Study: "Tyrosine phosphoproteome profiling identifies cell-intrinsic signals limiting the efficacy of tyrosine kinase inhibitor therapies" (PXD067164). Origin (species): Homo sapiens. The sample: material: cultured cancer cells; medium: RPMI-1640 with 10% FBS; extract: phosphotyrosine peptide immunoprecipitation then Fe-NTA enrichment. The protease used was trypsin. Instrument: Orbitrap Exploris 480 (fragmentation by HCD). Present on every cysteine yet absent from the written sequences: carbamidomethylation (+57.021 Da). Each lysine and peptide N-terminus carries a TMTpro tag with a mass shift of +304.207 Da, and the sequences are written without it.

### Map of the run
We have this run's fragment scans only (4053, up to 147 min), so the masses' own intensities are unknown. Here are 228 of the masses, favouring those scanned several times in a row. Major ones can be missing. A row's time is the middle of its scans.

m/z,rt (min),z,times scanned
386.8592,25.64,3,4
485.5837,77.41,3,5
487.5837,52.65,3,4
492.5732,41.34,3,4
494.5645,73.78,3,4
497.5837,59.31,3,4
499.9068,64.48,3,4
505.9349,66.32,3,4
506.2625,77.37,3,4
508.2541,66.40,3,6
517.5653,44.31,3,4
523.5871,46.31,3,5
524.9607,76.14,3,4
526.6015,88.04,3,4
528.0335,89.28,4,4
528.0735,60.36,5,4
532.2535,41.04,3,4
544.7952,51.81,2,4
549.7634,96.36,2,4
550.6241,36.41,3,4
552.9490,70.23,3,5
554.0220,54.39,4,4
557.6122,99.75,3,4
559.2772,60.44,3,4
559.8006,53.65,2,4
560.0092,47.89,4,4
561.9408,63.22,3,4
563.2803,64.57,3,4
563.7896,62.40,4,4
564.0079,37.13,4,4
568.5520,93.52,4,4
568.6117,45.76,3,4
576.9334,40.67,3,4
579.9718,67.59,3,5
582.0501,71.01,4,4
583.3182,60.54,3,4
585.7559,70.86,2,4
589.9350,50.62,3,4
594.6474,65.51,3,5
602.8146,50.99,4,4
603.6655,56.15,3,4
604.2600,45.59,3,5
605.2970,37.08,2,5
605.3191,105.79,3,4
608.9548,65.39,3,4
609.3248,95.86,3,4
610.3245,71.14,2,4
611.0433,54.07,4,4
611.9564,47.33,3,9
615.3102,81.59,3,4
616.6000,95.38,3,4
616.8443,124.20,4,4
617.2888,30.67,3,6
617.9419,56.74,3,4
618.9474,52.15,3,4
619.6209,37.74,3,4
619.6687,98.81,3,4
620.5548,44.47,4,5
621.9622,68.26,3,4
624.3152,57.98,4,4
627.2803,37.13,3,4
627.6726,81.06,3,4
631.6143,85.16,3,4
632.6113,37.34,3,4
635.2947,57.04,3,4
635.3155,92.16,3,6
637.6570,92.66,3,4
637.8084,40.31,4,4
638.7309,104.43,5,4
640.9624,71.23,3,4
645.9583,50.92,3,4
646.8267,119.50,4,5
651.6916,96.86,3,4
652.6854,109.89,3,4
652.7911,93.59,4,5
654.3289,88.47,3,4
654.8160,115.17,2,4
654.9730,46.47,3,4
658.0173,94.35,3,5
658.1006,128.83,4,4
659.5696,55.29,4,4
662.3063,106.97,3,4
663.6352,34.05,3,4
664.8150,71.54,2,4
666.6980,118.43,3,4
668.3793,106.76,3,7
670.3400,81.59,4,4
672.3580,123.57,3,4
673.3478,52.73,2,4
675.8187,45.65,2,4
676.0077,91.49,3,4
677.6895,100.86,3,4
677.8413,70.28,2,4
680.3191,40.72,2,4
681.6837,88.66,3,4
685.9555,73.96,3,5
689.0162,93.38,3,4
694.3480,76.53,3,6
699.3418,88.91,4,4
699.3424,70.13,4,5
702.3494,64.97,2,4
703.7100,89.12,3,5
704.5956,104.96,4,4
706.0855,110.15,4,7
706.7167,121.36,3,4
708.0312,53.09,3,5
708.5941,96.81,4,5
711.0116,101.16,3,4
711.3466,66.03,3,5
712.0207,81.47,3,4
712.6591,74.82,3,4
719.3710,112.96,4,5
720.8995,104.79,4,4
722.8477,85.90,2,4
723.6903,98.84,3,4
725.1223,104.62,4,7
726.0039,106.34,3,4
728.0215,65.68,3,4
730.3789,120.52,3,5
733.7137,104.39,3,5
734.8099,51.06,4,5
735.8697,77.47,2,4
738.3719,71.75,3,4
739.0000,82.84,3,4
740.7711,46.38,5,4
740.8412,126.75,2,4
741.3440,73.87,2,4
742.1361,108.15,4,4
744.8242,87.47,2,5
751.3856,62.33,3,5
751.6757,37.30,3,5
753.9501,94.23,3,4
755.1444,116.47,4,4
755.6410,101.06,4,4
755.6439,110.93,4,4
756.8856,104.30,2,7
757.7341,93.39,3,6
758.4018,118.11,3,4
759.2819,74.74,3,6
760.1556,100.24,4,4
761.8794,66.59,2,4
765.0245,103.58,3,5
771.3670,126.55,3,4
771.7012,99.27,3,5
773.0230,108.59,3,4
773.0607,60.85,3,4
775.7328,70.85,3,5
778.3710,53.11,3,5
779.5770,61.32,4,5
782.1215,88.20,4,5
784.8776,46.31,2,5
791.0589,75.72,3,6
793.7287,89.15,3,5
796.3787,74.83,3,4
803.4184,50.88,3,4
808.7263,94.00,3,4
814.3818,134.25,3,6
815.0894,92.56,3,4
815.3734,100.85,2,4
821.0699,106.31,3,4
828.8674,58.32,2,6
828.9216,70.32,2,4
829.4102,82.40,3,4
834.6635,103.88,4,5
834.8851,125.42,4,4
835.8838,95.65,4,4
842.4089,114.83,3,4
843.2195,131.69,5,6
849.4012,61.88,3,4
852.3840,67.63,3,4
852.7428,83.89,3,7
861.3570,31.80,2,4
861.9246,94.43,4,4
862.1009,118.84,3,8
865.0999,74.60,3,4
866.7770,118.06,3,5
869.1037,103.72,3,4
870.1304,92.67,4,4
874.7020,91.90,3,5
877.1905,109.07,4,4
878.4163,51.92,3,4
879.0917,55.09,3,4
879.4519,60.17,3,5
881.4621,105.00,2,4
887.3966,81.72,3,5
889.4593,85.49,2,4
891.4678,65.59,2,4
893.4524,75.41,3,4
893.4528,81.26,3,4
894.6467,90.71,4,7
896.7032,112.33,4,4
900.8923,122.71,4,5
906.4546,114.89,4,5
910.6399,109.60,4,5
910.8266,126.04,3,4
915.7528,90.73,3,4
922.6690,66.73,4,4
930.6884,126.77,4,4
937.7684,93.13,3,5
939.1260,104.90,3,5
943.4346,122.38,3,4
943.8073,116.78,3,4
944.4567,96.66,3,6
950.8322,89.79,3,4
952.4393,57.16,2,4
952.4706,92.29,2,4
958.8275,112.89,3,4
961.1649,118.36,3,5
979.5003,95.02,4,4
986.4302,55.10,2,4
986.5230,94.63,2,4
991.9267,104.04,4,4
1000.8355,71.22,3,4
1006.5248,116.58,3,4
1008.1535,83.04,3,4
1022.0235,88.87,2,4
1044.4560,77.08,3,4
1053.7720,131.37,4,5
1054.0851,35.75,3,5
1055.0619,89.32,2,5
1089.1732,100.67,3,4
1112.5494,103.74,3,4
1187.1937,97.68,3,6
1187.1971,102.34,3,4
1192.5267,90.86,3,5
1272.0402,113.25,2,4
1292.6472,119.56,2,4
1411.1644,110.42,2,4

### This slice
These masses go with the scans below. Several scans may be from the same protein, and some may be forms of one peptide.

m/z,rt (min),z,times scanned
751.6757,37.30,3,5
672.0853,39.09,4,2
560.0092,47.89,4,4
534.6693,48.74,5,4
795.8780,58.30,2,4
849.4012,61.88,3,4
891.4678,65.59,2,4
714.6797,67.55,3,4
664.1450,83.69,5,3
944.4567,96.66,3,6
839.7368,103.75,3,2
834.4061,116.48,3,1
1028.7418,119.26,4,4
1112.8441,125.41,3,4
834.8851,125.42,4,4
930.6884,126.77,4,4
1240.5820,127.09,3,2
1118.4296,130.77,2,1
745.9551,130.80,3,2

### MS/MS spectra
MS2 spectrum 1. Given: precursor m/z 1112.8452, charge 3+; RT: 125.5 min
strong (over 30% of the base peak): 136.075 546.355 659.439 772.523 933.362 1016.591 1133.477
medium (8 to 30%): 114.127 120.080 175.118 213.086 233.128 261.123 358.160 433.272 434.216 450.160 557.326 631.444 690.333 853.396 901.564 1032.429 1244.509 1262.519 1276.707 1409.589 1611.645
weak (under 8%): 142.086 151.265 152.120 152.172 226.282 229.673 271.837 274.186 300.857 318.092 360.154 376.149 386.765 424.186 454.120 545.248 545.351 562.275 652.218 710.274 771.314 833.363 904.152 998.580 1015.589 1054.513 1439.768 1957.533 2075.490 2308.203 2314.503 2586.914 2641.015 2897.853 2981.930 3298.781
Best candidate: QLIIEDPYYGNDSDFETVY(+79.97)QQCVR
Est. probability: 0.99
Protein: Low molecular weight phosphotyrosine protein phosphatase (ACP1, P24666)
Peaks accounted for: 120.080 = imm. F, 136.075 = imm. Y, 175.118 = y1, 213.086 = internal DP, 233.128 = internal PY-CO, 261.123 = internal PY, 274.186 = y2, 318.092 = internal DSD, 358.160 = internal IED, 376.149 = internal DPY, 424.186 = internal PYY, 433.272 = b1, 434.216 = y3, 450.160 = internal YGND, 545.248 = y4-NH3, 546.355 = b2, 562.275 = y4, 631.444 = a3, 659.439 = b3, 690.333 = y5, 710.274 = internal PYYGND, 772.523 = b4, 901.564 = b5, 933.362 = y6, 998.580 = b6-H2O, 1016.591 = b6, 1032.429 = y7, 1133.477 = y8, 1244.509 = y9-H2O, 1262.519 = y9, 1276.707 = b8, 1409.589 = y10, 1439.768 = b9, 1611.645 = y12

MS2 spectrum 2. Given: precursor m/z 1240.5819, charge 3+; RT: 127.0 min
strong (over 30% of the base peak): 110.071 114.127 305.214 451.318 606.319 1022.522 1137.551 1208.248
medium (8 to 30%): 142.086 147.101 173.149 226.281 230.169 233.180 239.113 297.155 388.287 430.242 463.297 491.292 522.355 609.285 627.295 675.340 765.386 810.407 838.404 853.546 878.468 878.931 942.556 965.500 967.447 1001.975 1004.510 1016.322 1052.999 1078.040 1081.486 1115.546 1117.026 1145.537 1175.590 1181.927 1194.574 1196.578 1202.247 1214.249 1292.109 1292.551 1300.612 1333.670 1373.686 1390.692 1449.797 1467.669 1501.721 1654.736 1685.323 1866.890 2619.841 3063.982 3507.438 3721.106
Best candidate: WDS(+79.97)YENLSADGEVLHTQGPVDGSLY(+79.97)AK
Est. probability: 0.99
Protein: Tensin-3 (TNS3, Q68CZ2)
Peaks accounted for: 110.071 = imm. H, 239.113 = internal HT, 305.214 = whole tag, 451.318 = y1, 463.297 = a1, 491.292 = b1, 522.355 = y2, 606.319 = b2, 675.340 = b3-H3PO4, 765.386 = y3, 810.407 = y12(2+), 838.404 = b4-H3PO4, 878.468 = y4, 878.931 = y13(2+), 965.500 = y5, 967.447 = b5-H3PO4, 1001.975 = b15-H3PO4(2+), 1004.510 = y6-H2O, 1022.522 = y6, 1078.040 = y17(2+), 1081.486 = b6-H3PO4, 1137.551 = y7, 1194.574 = b7-H3PO4, 1292.551 = b7, 1300.612 = b21-H3PO4(2+), 1333.670 = y9, 1390.692 = y10, 1467.669 = b10-H3PO4, 1501.721 = y11-NH3

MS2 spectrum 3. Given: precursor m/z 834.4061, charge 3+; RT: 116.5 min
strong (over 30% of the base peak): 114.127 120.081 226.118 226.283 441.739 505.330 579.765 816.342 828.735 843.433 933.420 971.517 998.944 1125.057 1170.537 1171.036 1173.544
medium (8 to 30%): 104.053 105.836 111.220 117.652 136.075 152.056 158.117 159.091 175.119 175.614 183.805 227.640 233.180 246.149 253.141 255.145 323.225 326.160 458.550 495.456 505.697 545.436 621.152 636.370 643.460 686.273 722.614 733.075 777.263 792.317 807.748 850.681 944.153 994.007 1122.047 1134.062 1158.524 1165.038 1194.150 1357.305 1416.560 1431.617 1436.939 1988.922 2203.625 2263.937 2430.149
Best candidate: TVMYTAVGSEWRPFGY(+79.97)PR
Est. probability: 0.90
Protein: Mitochondrial chaperone BCS1 (BCS1L, Q9Y276)
Peaks accounted for: 104.053 = imm. M, 120.081 = imm. F, 136.075 = imm. Y, 159.091 = imm. W, 175.119 = y1, 255.145 = y2-NH3, 505.330 = b2, 579.765 = y8(2+), 636.370 = b3, 816.342 = y6, 828.735 = p-NH3(3+), 843.433 = b12(2+), 933.420 = y15(2+), 971.517 = b6, 994.007 = b15(2+), 998.944 = y16(2+), 1158.524 = y8, 1431.617 = y11

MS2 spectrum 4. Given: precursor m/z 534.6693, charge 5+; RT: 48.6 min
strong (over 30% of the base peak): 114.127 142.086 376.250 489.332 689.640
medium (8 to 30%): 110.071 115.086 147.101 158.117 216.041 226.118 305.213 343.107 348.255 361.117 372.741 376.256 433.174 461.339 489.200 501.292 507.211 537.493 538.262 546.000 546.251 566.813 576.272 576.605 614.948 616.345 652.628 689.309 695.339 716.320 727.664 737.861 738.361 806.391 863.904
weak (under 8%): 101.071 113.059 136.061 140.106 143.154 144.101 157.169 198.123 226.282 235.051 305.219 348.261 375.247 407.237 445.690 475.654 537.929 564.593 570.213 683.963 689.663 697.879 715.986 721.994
Best candidate: ALPQNDDHY(+79.97)VMQEHRK
Est. probability: 0.99
Protein: Activated CDC42 kinase 1 (TNK2, Q07912)
Peaks accounted for: 101.071 = imm. Q, 110.071 = imm. H, 216.041 = imm. Y(ph), 305.213 = whole tag, 348.255 = a1, 372.741 = y3(2+), 376.250 = b1, 461.339 = a2, 489.332 = b2, 501.292 = y5(2+), 537.929 = y9(3+), 538.262 = y9(3+) 13C, 566.813 = y6(2+), 570.213 = internal PQNDD, 576.272 = y10(3+), 576.605 = y10(3+) 13C, 616.345 = y7(2+), 652.628 = y12(3+), 727.664 = y14(3+), 737.861 = y8(2+), 738.361 = y8(2+) 13C, 806.391 = y9(2+), 863.904 = y10(2+)

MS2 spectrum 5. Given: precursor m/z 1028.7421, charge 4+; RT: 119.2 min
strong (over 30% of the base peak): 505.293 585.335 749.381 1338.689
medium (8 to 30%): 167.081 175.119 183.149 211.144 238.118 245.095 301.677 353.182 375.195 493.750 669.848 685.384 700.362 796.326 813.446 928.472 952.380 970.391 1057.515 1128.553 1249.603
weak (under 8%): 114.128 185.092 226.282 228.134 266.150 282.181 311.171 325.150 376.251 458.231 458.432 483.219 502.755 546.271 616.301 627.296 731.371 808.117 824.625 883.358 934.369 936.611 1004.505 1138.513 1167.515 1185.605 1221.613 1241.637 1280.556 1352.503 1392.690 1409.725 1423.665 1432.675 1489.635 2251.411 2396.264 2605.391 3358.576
Best candidate: AEPM(+15.99)PSASSAPPASSLY(+79.97)SSPVNSSAPLAEDIDPELAR
Est. probability: 0.50
Runners-up: AEPM(+15.99)PSASSAPPASSLYSS(+79.97)PVNSSAPLAEDIDPELAR, probability 0.15; AEPM(+15.99)PSASSAPPAS(+79.97)SLYSSPVNSSAPLAEDIDPELAR, probability 0.05; AEPM(+15.99)PSASSAPPASS(+79.97)LYSSPVNSSAPLAEDIDPELAR, probability 0.05
Protein: Hepatocyte growth factor-regulated tyrosine kinase substrate (HGS, O14964), if the peptide is right
Fragments explained for the first candidate: 167.081 = internal PS-H2O, 175.119 = y1, 183.149 = internal PL-CO, 185.092 = internal PS, 211.144 = internal PL, 245.095 = internal PM(+15.99), 266.150 = internal APP, 282.181 = internal APL, 311.171 = internal PVN, 353.182 = internal SAPP, 376.251 = b1, 505.293 = b2, 585.335 = y5, 669.848 = y12(2+), 685.384 = b4-CH4SO, 700.362 = y6, 731.371 = b4-H2O, 749.381 = b4, 813.446 = y7, 928.472 = y8, 1004.505 = b7, 1057.515 = y9, 1128.553 = y10, 1185.605 = b10-CH4SO, 1221.613 = a10, 1241.637 = y11, 1249.603 = b10, 1338.689 = y12, 1392.690 = y13-NH3, 1409.725 = y13, 1423.665 = y27-NH3(2+)

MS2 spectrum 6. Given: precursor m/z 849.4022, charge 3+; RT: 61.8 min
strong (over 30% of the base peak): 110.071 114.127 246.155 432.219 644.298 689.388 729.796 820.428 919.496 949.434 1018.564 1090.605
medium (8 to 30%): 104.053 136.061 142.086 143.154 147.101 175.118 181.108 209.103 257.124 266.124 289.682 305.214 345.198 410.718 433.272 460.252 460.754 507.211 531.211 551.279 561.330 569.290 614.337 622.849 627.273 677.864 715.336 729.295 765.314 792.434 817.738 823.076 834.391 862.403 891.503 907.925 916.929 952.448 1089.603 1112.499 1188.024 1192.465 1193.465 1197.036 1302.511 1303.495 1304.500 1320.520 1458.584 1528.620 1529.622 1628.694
Best candidate: QQQMVVAHQY(+79.97)SFAPDGEAR
Est. probability: 0.99
Protein: Tensin-3 (TNS3, Q68CZ2)
Peaks accounted for: 104.053 = imm. M, 110.071 = imm. H, 175.118 = y1, 181.108 = internal AH-CO, 209.103 = internal AH, 246.155 = y2, 257.124 = internal QQ, 266.124 = internal HQ, 305.214 = whole tag, 432.219 = y4, 433.272 = b1, 561.330 = b2, 627.273 = y6-NH3, 644.298 = y6, 677.864 = b9(2+), 689.388 = b3, 715.336 = y7, 729.295 = y12(2+), 729.796 = y12(2+) 13C, 792.434 = a4, 820.428 = b4, 862.403 = y8, 891.503 = a5, 919.496 = b5, 949.434 = y9, 1018.564 = b6, 1089.603 = b7, 1090.605 = b7 13C, 1192.465 = y10, 1193.465 = y10 13C, 1302.511 = y11-H2O, 1303.495 = y11-NH3, 1304.500 = y11-NH3 13C, 1320.520 = y11, 1528.620 = y13, 1529.622 = y13 13C

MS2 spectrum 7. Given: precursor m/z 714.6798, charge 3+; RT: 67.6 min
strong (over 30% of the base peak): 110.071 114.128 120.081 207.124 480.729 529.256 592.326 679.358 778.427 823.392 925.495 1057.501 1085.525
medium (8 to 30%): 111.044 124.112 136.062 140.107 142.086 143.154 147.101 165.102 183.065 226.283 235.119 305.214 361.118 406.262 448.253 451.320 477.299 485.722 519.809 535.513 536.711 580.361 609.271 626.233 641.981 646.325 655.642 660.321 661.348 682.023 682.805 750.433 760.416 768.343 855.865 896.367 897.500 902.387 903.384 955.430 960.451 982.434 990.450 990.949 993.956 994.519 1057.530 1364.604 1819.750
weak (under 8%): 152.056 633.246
Best candidate: TADSVFCPHY(+79.97)EK
Est. probability: 0.99
Protein: Ephrin-B2 (EFNB2, P52799)
Peaks accounted for: 110.071 = imm. H, 120.081 = imm. F, 207.124 = internal PH-CO, 235.119 = internal PH, 305.214 = whole tag, 406.262 = b1, 451.320 = y1, 477.299 = b2, 480.729 = y4(2+), 529.256 = y5(2+), 580.361 = y2, 592.326 = b3, 609.271 = y6(2+), 660.321 = b9(2+), 661.348 = b4-H2O, 679.358 = b4, 682.023 = p-H3PO4(3+), 682.805 = y7(2+), 750.433 = a5, 760.416 = b5-H2O, 778.427 = b5, 823.392 = y3, 897.500 = a6, 925.495 = b6, 960.451 = y4, 1057.501 = y5, 1057.530 = a7, 1085.525 = b7, 1364.604 = y7

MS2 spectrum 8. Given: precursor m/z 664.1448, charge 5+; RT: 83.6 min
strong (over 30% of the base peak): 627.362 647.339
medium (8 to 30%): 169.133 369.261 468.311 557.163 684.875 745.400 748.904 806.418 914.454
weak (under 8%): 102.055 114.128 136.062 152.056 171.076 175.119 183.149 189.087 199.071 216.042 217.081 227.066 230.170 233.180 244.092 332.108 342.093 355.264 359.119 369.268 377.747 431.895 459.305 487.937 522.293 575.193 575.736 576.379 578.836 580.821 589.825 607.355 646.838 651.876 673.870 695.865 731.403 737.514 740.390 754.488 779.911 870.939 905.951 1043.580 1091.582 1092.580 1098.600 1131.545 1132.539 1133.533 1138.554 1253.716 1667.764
Best candidate: KPTY(+79.97)DPVSEDQDPLSSDFKR
Est. probability: 0.99
Protein: Activated CDC42 kinase 1 (TNK2, Q07912)
Peaks accounted for: 102.055 = imm. E, 175.119 = y1, 189.087 = internal SE-CO, 199.071 = internal SE-H2O, 216.042 = imm. Y(ph), 217.081 = internal SE, 244.092 = internal DQ, 332.108 = internal SED, 359.119 = internal DQD, 369.261 = b1(2+), 377.747 = y3(2+), 459.305 = b3-H2O(2+), 468.311 = b3(2+), 522.293 = y6(2+), 557.163 = internal PTY(+79.97)D, 578.836 = y7(2+), 580.821 = b4-H2O(2+), 589.825 = b4(2+), 627.362 = y8(2+), 647.339 = b5(2+), 684.875 = y9(2+), 695.865 = b6(2+), 737.514 = b1, 740.390 = y10-NH3(2+), 745.400 = b7(2+), 748.904 = y10(2+), 754.488 = y3, 779.911 = b8-H2O(2+), 806.418 = y11(2+), 870.939 = y12(2+), 914.454 = y13(2+), 1043.580 = y6, 1253.716 = y8

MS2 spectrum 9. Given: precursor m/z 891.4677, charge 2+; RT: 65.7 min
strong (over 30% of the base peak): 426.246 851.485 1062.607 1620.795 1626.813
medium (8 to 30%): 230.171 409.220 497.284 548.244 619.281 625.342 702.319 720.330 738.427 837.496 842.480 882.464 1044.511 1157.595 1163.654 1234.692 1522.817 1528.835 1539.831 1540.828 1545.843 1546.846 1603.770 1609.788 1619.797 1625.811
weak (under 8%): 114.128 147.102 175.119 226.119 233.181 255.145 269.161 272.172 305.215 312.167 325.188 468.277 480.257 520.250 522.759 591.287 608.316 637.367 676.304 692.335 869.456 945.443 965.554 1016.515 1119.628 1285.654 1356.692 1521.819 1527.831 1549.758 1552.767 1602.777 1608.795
Best candidate: Y(+79.97)ATPQVIQAPGPR
Est. probability: 0.99
Protein: Activated CDC42 kinase 1 (TNK2, Q07912)
Peaks accounted for: 175.119 = y1, 226.119 = internal PQ, 255.145 = y2-NH3, 272.172 = y2, 305.215 = whole tag, 312.167 = y3-NH3, 325.188 = internal PQV, 409.220 = y4-NH3, 426.246 = y4, 480.257 = y5-NH3, 497.284 = y5, 520.250 = a1, 548.244 = b1, 591.287 = a2, 608.316 = y6-NH3, 619.281 = b2, 625.342 = y6, 637.367 = internal PQVIQA, 692.335 = a3, 702.319 = b3-H2O, 720.330 = b3, 738.427 = y7, 837.496 = y8, 842.480 = p-H3PO4(2+), 882.464 = p-H2O(2+), 945.443 = b5, 965.554 = y9, 1016.515 = a6, 1044.511 = b6, 1062.607 = y10, 1157.595 = b7, 1163.654 = y11, 1234.692 = y12, 1285.654 = b8, 1356.692 = b9

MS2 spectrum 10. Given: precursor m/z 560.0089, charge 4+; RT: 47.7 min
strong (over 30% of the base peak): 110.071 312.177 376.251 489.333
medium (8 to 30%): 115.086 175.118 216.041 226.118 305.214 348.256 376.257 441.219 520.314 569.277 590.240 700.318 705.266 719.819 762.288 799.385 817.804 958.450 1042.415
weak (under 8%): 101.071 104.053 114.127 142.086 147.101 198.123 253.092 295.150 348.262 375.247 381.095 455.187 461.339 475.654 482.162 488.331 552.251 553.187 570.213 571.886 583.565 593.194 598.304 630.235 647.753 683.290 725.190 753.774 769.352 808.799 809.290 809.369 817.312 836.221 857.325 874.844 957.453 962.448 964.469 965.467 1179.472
Against scan 4, the neutral mass is about 432.30 Da lighter. The peaks in common include that scan's b1 and b2. Moved by the same mass, divided by the ion's charge: scan 4's y9(2+) to 590.240 (y8(2+) here), y10(2+) to 647.753 (y9(2+) here), y14(3+) to 583.565 (y13(3+) here).
Best candidate: ALPQNDDHY(+79.97)VMQEHR
Est. probability: 0.99
Protein: Activated CDC42 kinase 1 (TNK2, Q07912)
Peaks accounted for: 101.071 = imm. Q, 104.053 = imm. M, 110.071 = imm. H, 175.118 = y1, 198.123 = internal PQ-CO, 216.041 = imm. Y(ph), 226.118 = internal PQ, 253.092 = internal DH, 295.150 = y2-NH3, 305.214 = whole tag, 312.177 = y2, 348.256 = a1, 376.251 = b1, 381.095 = internal HY(+79.97), 441.219 = y3, 455.187 = internal PQND, 461.339 = a2, 482.162 = internal NDDH, 489.333 = b2, 552.251 = y4-NH3, 569.277 = y4, 570.213 = internal PQNDD, 583.565 = y13(3+), 590.240 = y8(2+), 598.304 = b8(2+), 647.753 = y9(2+), 683.290 = y5-NH3, 700.318 = y5, 705.266 = y10(2+), 719.819 = b9(2+), 753.774 = y11-NH3(2+), 762.288 = y11(2+), 769.352 = b10(2+), 799.385 = y6, 817.312 = y12-H2O(2+), 817.804 = y12-NH3(2+), 874.844 = y13(2+), 1042.415 = y7, 1179.472 = y8

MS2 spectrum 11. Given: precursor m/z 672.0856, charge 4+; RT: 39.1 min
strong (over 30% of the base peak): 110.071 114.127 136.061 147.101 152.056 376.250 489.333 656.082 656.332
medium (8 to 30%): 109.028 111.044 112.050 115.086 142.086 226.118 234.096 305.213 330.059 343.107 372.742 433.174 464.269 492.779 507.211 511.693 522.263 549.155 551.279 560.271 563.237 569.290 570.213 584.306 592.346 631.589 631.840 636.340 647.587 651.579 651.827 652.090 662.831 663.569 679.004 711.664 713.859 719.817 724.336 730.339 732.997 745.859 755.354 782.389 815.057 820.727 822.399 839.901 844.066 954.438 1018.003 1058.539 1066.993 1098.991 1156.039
Against scan 4, the neutral mass is about 16.00 Da heavier. Recurring here: scan 4's b1, b2 and y3(2+). Shifted by that mass, divided by the ion's charge: scan 4's y8(2+) to 745.859, y14(3+) to 732.997.
Best candidate: ALPQNDDHY(+79.97)VM(+15.99)QEHRK
Est. probability: 0.90
Protein: Activated CDC42 kinase 1 (TNK2, Q07912)
Peaks accounted for: 110.071 = imm. H, 305.213 = whole tag, 372.742 = y3(2+), 376.250 = b1, 489.333 = b2, 492.779 = y5-NH3(2+), 570.213 = internal PQNDD, 647.587 = p-H3PO4(4+), 656.082 = p-CH4SO(4+), 656.332 = p-CH4SO(4+) 13C, 713.859 = y8-CH4SO(2+), 719.817 = b9(2+), 732.997 = y14(3+), 745.859 = y8(2+), 1058.539 = b7, 1066.993 = y14-CH4SO(2+), 1098.991 = y14(2+)

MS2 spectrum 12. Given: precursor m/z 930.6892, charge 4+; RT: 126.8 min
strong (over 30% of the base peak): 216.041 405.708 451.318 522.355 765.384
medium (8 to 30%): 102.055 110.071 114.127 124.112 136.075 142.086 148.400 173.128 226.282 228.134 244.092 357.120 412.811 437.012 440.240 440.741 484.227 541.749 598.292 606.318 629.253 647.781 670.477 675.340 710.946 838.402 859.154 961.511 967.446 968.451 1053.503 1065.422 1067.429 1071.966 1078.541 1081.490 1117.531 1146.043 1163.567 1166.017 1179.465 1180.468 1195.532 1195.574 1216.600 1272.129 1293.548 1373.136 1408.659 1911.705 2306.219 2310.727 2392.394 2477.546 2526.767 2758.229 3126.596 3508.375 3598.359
Same neutral mass as scan 2, at another charge and at about the same time. The peaks in common include that scan's b2, y1, y2 and y3.
Best candidate: WDS(+79.97)YENLSADGEVLHTQGPVDGSLY(+79.97)AK
Est. probability: 0.90
Protein: Tensin-3 (TNS3, Q68CZ2)
Peaks accounted for: 102.055 = imm. E, 110.071 = imm. H, 136.075 = imm. Y, 216.041 = imm. Y(ph), 244.092 = internal ADG, 451.318 = y1, 522.355 = y2, 606.318 = b2, 675.340 = b3-H3PO4, 765.384 = y3, 838.402 = b4-H3PO4, 967.446 = b5-H3PO4, 1065.422 = b5, 1081.490 = b6-H3PO4, 1179.465 = b6, 1180.468 = b6 13C

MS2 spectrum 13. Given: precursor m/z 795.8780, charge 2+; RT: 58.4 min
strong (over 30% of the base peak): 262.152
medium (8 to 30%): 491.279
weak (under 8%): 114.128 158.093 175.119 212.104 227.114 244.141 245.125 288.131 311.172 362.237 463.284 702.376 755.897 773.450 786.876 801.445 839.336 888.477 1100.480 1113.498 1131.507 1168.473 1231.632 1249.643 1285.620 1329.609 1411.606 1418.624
Best candidate: LPEMS(+79.97)TQSASR
Est. probability: 0.25
Runners-up: LPEMST(+79.97)QSASR, probability 0.20; LPEMSTQS(+79.97)ASR, probability 0.15
Protein: Matrix-remodeling-associated protein 5 (MXRA5, Q9NR99), if the peptide is right
Fragments explained for the first candidate: 158.093 = y1-NH3, 175.119 = y1, 244.141 = y2-H2O, 245.125 = y2-NH3, 262.152 = y2, 786.876 = p-H2O(2+), 1231.632 = b9-H3PO4, 1329.609 = b9

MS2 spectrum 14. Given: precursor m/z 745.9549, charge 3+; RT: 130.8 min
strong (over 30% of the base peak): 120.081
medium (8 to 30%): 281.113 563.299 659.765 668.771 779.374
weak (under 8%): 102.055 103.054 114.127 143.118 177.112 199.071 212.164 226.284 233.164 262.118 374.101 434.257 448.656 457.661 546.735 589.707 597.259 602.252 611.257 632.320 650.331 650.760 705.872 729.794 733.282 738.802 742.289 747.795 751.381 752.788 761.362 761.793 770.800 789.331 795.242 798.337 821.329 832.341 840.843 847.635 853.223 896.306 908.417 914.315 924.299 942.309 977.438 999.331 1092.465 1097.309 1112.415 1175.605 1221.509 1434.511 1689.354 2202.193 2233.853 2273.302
Best candidate: EESEES(+79.97)DEDM(+15.99)GFGLFD
Est. probability: 0.99
Protein: Putative ribosomal protein uL10-like (RPLP0P6, Q8NHW5) (or a close relative)
Peaks accounted for: 102.055 = imm. E, 120.081 = imm. F, 262.118 = internal GFG, 281.113 = y2, 434.257 = b1, 563.299 = b2, 632.320 = b3-H2O, 650.331 = b3, 751.381 = a4, 761.362 = b4-H2O, 779.374 = b4, 908.417 = b5, 977.438 = b6-H3PO4, 1092.465 = b7-H3PO4, 1221.509 = b8-H3PO4, 1434.511 = b9

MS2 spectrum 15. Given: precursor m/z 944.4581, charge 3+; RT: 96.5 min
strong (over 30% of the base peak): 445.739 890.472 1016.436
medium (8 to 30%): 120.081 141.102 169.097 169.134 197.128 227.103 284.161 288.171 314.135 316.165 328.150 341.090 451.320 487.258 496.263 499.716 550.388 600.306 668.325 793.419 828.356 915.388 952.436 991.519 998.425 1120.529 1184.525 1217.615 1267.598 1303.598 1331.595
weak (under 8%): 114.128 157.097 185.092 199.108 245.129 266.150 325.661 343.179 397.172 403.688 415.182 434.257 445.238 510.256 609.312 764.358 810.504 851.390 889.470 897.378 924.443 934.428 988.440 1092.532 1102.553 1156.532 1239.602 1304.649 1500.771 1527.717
Best candidate: ESM(+15.99)CSTPAFPVSPETPY(+79.97)VK
Est. probability: 0.99
Protein: Tensin-3 (TNS3, Q68CZ2)
Peaks accounted for: 120.081 = imm. F, 141.102 = internal PA-CO, 157.097 = internal SP-CO, 169.097 = internal PA, 169.134 = internal PV-CO, 185.092 = internal SP, 197.128 = internal PV, 199.108 = internal TP, 227.103 = internal PE, 245.129 = internal FP, 266.150 = internal PVS-H2O, 284.161 = internal PVS, 314.135 = internal SPE, 316.165 = internal PAF, 328.150 = internal PET, 341.090 = internal PY(+79.97), 415.182 = internal SPET, 434.257 = b1, 445.739 = y4(2+), 451.320 = y1, 487.258 = y5-H2O(2+), 496.263 = y5(2+), 510.256 = internal PVSPE, 550.388 = y2, 600.306 = y7-H2O(2+), 609.312 = y7(2+), 668.325 = b3, 764.358 = b4-CH4SO, 793.419 = y3, 828.356 = b4, 851.390 = b5-CH4SO, 890.472 = y4, 897.378 = b5-H2O, 915.388 = b5, 952.436 = b6-CH4SO, 988.440 = a6, 991.519 = y5, 998.425 = b6-H2O, 1016.436 = b6, 1102.553 = y6-H2O, 1120.529 = b8-CH4SO, 1156.532 = a8, 1184.525 = b8, 1217.615 = y7, 1267.598 = b9-CH4SO, 1303.598 = a9, 1304.649 = y8, 1331.595 = b9, 1500.771 = y10, 1527.717 = b11

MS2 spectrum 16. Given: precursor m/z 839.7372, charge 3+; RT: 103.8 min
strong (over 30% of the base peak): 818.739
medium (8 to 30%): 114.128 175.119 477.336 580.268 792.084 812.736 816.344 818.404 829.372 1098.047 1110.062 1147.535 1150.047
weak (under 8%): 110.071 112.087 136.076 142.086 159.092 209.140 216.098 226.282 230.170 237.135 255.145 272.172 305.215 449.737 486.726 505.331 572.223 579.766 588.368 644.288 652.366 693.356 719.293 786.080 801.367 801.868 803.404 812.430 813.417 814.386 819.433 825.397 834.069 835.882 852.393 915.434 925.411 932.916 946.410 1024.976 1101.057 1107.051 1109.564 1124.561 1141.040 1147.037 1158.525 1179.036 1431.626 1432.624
Against scan 3, this peptide measures about 15.99 Da heavier. Shared peaks include that scan's b2, y1, y6, y8, y8(2+) and y11. Shifted by that mass: scan 3's b3 to 652.366.
Best candidate: TVM(+15.99)YTAVGSEWRPFGY(+79.97)PR
Est. probability: 0.99
Protein: Mitochondrial chaperone BCS1 (BCS1L, Q9Y276)
Peaks accounted for: 112.087 = imm. R-NH3, 136.076 = imm. Y, 159.092 = imm. W, 175.119 = y1, 255.145 = y2-NH3, 272.172 = y2, 305.215 = whole tag, 477.336 = a2, 486.726 = y7(2+), 505.331 = b2, 572.223 = y4, 579.766 = y8(2+), 588.368 = b3-CH4SO, 644.288 = y9(2+), 652.366 = b3, 719.293 = y5, 801.367 = y13(2+), 801.868 = y13(2+) 13C, 816.344 = y6, 818.404 = p-CH4SO(3+), 834.069 = p-NH3(3+), 1158.525 = y8, 1431.626 = y11, 1432.624 = y11 13C

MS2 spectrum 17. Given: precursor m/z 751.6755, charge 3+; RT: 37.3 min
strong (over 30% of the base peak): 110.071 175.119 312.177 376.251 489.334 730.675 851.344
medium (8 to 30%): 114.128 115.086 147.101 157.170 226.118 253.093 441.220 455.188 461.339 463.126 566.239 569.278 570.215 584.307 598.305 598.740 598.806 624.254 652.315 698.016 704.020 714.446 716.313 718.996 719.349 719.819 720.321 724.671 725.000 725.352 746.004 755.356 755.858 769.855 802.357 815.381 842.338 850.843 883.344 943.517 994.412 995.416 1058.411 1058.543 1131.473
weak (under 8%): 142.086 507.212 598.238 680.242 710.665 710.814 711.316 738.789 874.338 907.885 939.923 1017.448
Against scan 10, this peptide measures about 16.00 Da heavier. The peaks in common include scan 10's b1, b2, b8(2+), b9(2+), y1, y2, y3 and y4. Moved by the same mass, divided by the ion's charge: scan 10's y5 to 716.313, y6 to 815.381, y7 to 1058.411, y8(2+) to 598.238.
Best candidate: ALPQNDDHY(+79.97)VM(+15.99)QEHR
Est. probability: 0.99
Protein: Activated CDC42 kinase 1 (TNK2, Q07912)
Peaks accounted for: 110.071 = imm. H, 175.119 = y1, 226.118 = internal PQ, 253.093 = internal DH, 312.177 = y2, 376.251 = b1, 441.220 = y3, 455.188 = internal PQND, 461.339 = a2, 489.334 = b2, 566.239 = y8-CH4SO(2+), 569.278 = y4, 570.215 = internal PQNDD, 598.238 = y8(2+), 598.305 = b8(2+), 598.740 = y8(2+) 13C, 598.806 = b8(2+) 13C, 652.315 = y5-CH4SO, 710.814 = b9-H2O(2+), 711.316 = b9-H2O(2+) 13C, 714.446 = b4, 716.313 = y5, 719.819 = b9(2+), 720.321 = b9(2+) 13C, 746.004 = p-NH3(3+), 815.381 = y6, 943.517 = b6, 994.412 = y7-CH4SO, 995.416 = y7-CH4SO 13C, 1058.411 = y7, 1058.543 = b7, 1131.473 = y8-CH4SO

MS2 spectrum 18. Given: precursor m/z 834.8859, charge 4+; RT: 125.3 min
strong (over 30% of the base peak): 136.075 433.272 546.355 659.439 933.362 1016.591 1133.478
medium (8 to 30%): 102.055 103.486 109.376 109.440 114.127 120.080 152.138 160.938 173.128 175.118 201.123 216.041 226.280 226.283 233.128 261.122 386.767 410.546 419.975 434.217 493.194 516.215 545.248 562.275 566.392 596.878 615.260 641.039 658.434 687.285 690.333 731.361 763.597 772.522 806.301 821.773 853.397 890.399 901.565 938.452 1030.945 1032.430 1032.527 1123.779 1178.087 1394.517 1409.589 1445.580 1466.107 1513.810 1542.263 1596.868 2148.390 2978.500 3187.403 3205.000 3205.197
Same neutral mass as scan 1, in a different charge state and at about the same time. Shared peaks include scan 1's y1, y3, y4, y5, y6, y7, y8 and y10.
Best candidate: QLIIEDPYYGNDSDFETVY(+79.97)QQCVR
Est. probability: 0.99
Protein: Low molecular weight phosphotyrosine protein phosphatase (ACP1, P24666)
Peaks accounted for: 102.055 = imm. E, 120.080 = imm. F, 136.075 = imm. Y, 173.128 = internal TV-CO, 175.118 = y1, 201.123 = internal TV, 216.041 = imm. Y(ph), 233.128 = internal PY-CO, 261.122 = internal PY, 433.272 = b1, 434.217 = y3, 493.194 = internal DFET, 545.248 = y4-NH3, 546.355 = b2, 562.275 = y4, 659.439 = b3, 690.333 = y5, 772.522 = b4, 901.565 = b5, 933.362 = y6, 1016.591 = b6, 1032.430 = y7, 1133.478 = y8, 1409.589 = y10

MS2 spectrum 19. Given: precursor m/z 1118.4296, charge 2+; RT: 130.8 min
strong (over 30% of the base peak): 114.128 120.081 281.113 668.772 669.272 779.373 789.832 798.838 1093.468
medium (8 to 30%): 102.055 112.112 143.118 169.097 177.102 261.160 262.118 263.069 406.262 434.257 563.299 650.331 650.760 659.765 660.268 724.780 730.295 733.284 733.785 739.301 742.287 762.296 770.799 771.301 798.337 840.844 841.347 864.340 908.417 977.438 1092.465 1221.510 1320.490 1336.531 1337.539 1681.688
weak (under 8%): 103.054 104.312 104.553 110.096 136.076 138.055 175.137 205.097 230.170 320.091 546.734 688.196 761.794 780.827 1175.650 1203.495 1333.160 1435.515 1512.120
The same neutral mass as scan 14, at another charge and at about the same time. Recurring here: scan 14's b1, b2, b3, b4, b5 and y2.
Best candidate: EESEES(+79.97)DEDM(+15.99)GFGLFD
Est. probability: 0.99
Protein: Putative ribosomal protein uL10-like (RPLP0P6, Q8NHW5) (or a close relative)
Peaks accounted for: 102.055 = imm. E, 120.081 = imm. F, 262.118 = internal GFG, 281.113 = y2, 320.091 = internal DM(+15.99)G, 406.262 = a1, 434.257 = b1, 563.299 = b2, 650.331 = b3, 779.373 = b4, 908.417 = b5, 977.438 = b6-H3PO4, 1092.465 = b7-H3PO4, 1093.468 = b7-H3PO4 13C, 1221.510 = b8-H3PO4, 1336.531 = b9-H3PO4

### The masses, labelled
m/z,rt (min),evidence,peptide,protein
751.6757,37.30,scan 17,ALPQNDDHY(+79.97)VM(+15.99)QEHR,TNK2
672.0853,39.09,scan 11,ALPQNDDHY(+79.97)VM(+15.99)QEHRK,TNK2
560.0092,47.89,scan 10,ALPQNDDHY(+79.97)VMQEHR,TNK2
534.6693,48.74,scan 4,ALPQNDDHY(+79.97)VMQEHRK,TNK2
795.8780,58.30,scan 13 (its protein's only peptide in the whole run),LPEMS(+79.97)TQSASR (only a guess),"MXRA5, if the peptide is right (rests on one peptide)"
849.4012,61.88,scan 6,QQQMVVAHQY(+79.97)SFAPDGEAR,TNS3
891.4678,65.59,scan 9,Y(+79.97)ATPQVIQAPGPR,TNK2
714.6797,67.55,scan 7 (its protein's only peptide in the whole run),TADSVFCPHY(+79.97)EK,EFNB2 (rests on one peptide)
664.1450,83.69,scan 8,KPTY(+79.97)DPVSEDQDPLSSDFKR,TNK2
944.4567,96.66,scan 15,ESM(+15.99)CSTPAFPVSPETPY(+79.97)VK,TNS3
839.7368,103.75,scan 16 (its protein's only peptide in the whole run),TVM(+15.99)YTAVGSEWRPFGY(+79.97)PR,BCS1L (rests on one peptide)
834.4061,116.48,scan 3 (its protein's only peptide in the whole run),TVMYTAVGSEWRPFGY(+79.97)PR,BCS1L (rests on one peptide)
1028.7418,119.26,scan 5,AEPM(+15.99)PSASSAPPASSLY(+79.97)SSPVNSSAPLAEDIDPELAR (only a guess),"HGS, if the peptide is right"
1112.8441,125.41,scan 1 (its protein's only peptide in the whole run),QLIIEDPYYGNDSDFETVY(+79.97)QQCVR,ACP1 (rests on one peptide)
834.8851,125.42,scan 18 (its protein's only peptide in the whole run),QLIIEDPYYGNDSDFETVY(+79.97)QQCVR,ACP1 (rests on one peptide)
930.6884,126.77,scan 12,WDS(+79.97)YENLSADGEVLHTQGPVDGSLY(+79.97)AK,TNS3
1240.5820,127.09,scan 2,WDS(+79.97)YENLSADGEVLHTQGPVDGSLY(+79.97)AK,TNS3
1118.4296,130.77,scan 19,EESEES(+79.97)DEDM(+15.99)GFGLFD,RPLP0P6 (or a close relative)
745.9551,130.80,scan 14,EESEES(+79.97)DEDM(+15.99)GFGLFD,RPLP0P6 (or a close relative)

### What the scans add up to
- Scans 2, 6, 12 and 15: 3 peptides of Tensin-3 (TNS3, Q68CZ2). These scans cover residues 330-356, 592-610 and 839-857 of its 1445 residues.
- Scans 4, 8, 9, 10, 11 and 17: 4 peptides of Activated CDC42 kinase 1 (TNK2, Q07912). These scans cover residues 276-291, 515-534 and 827-839 of its 1038 residues.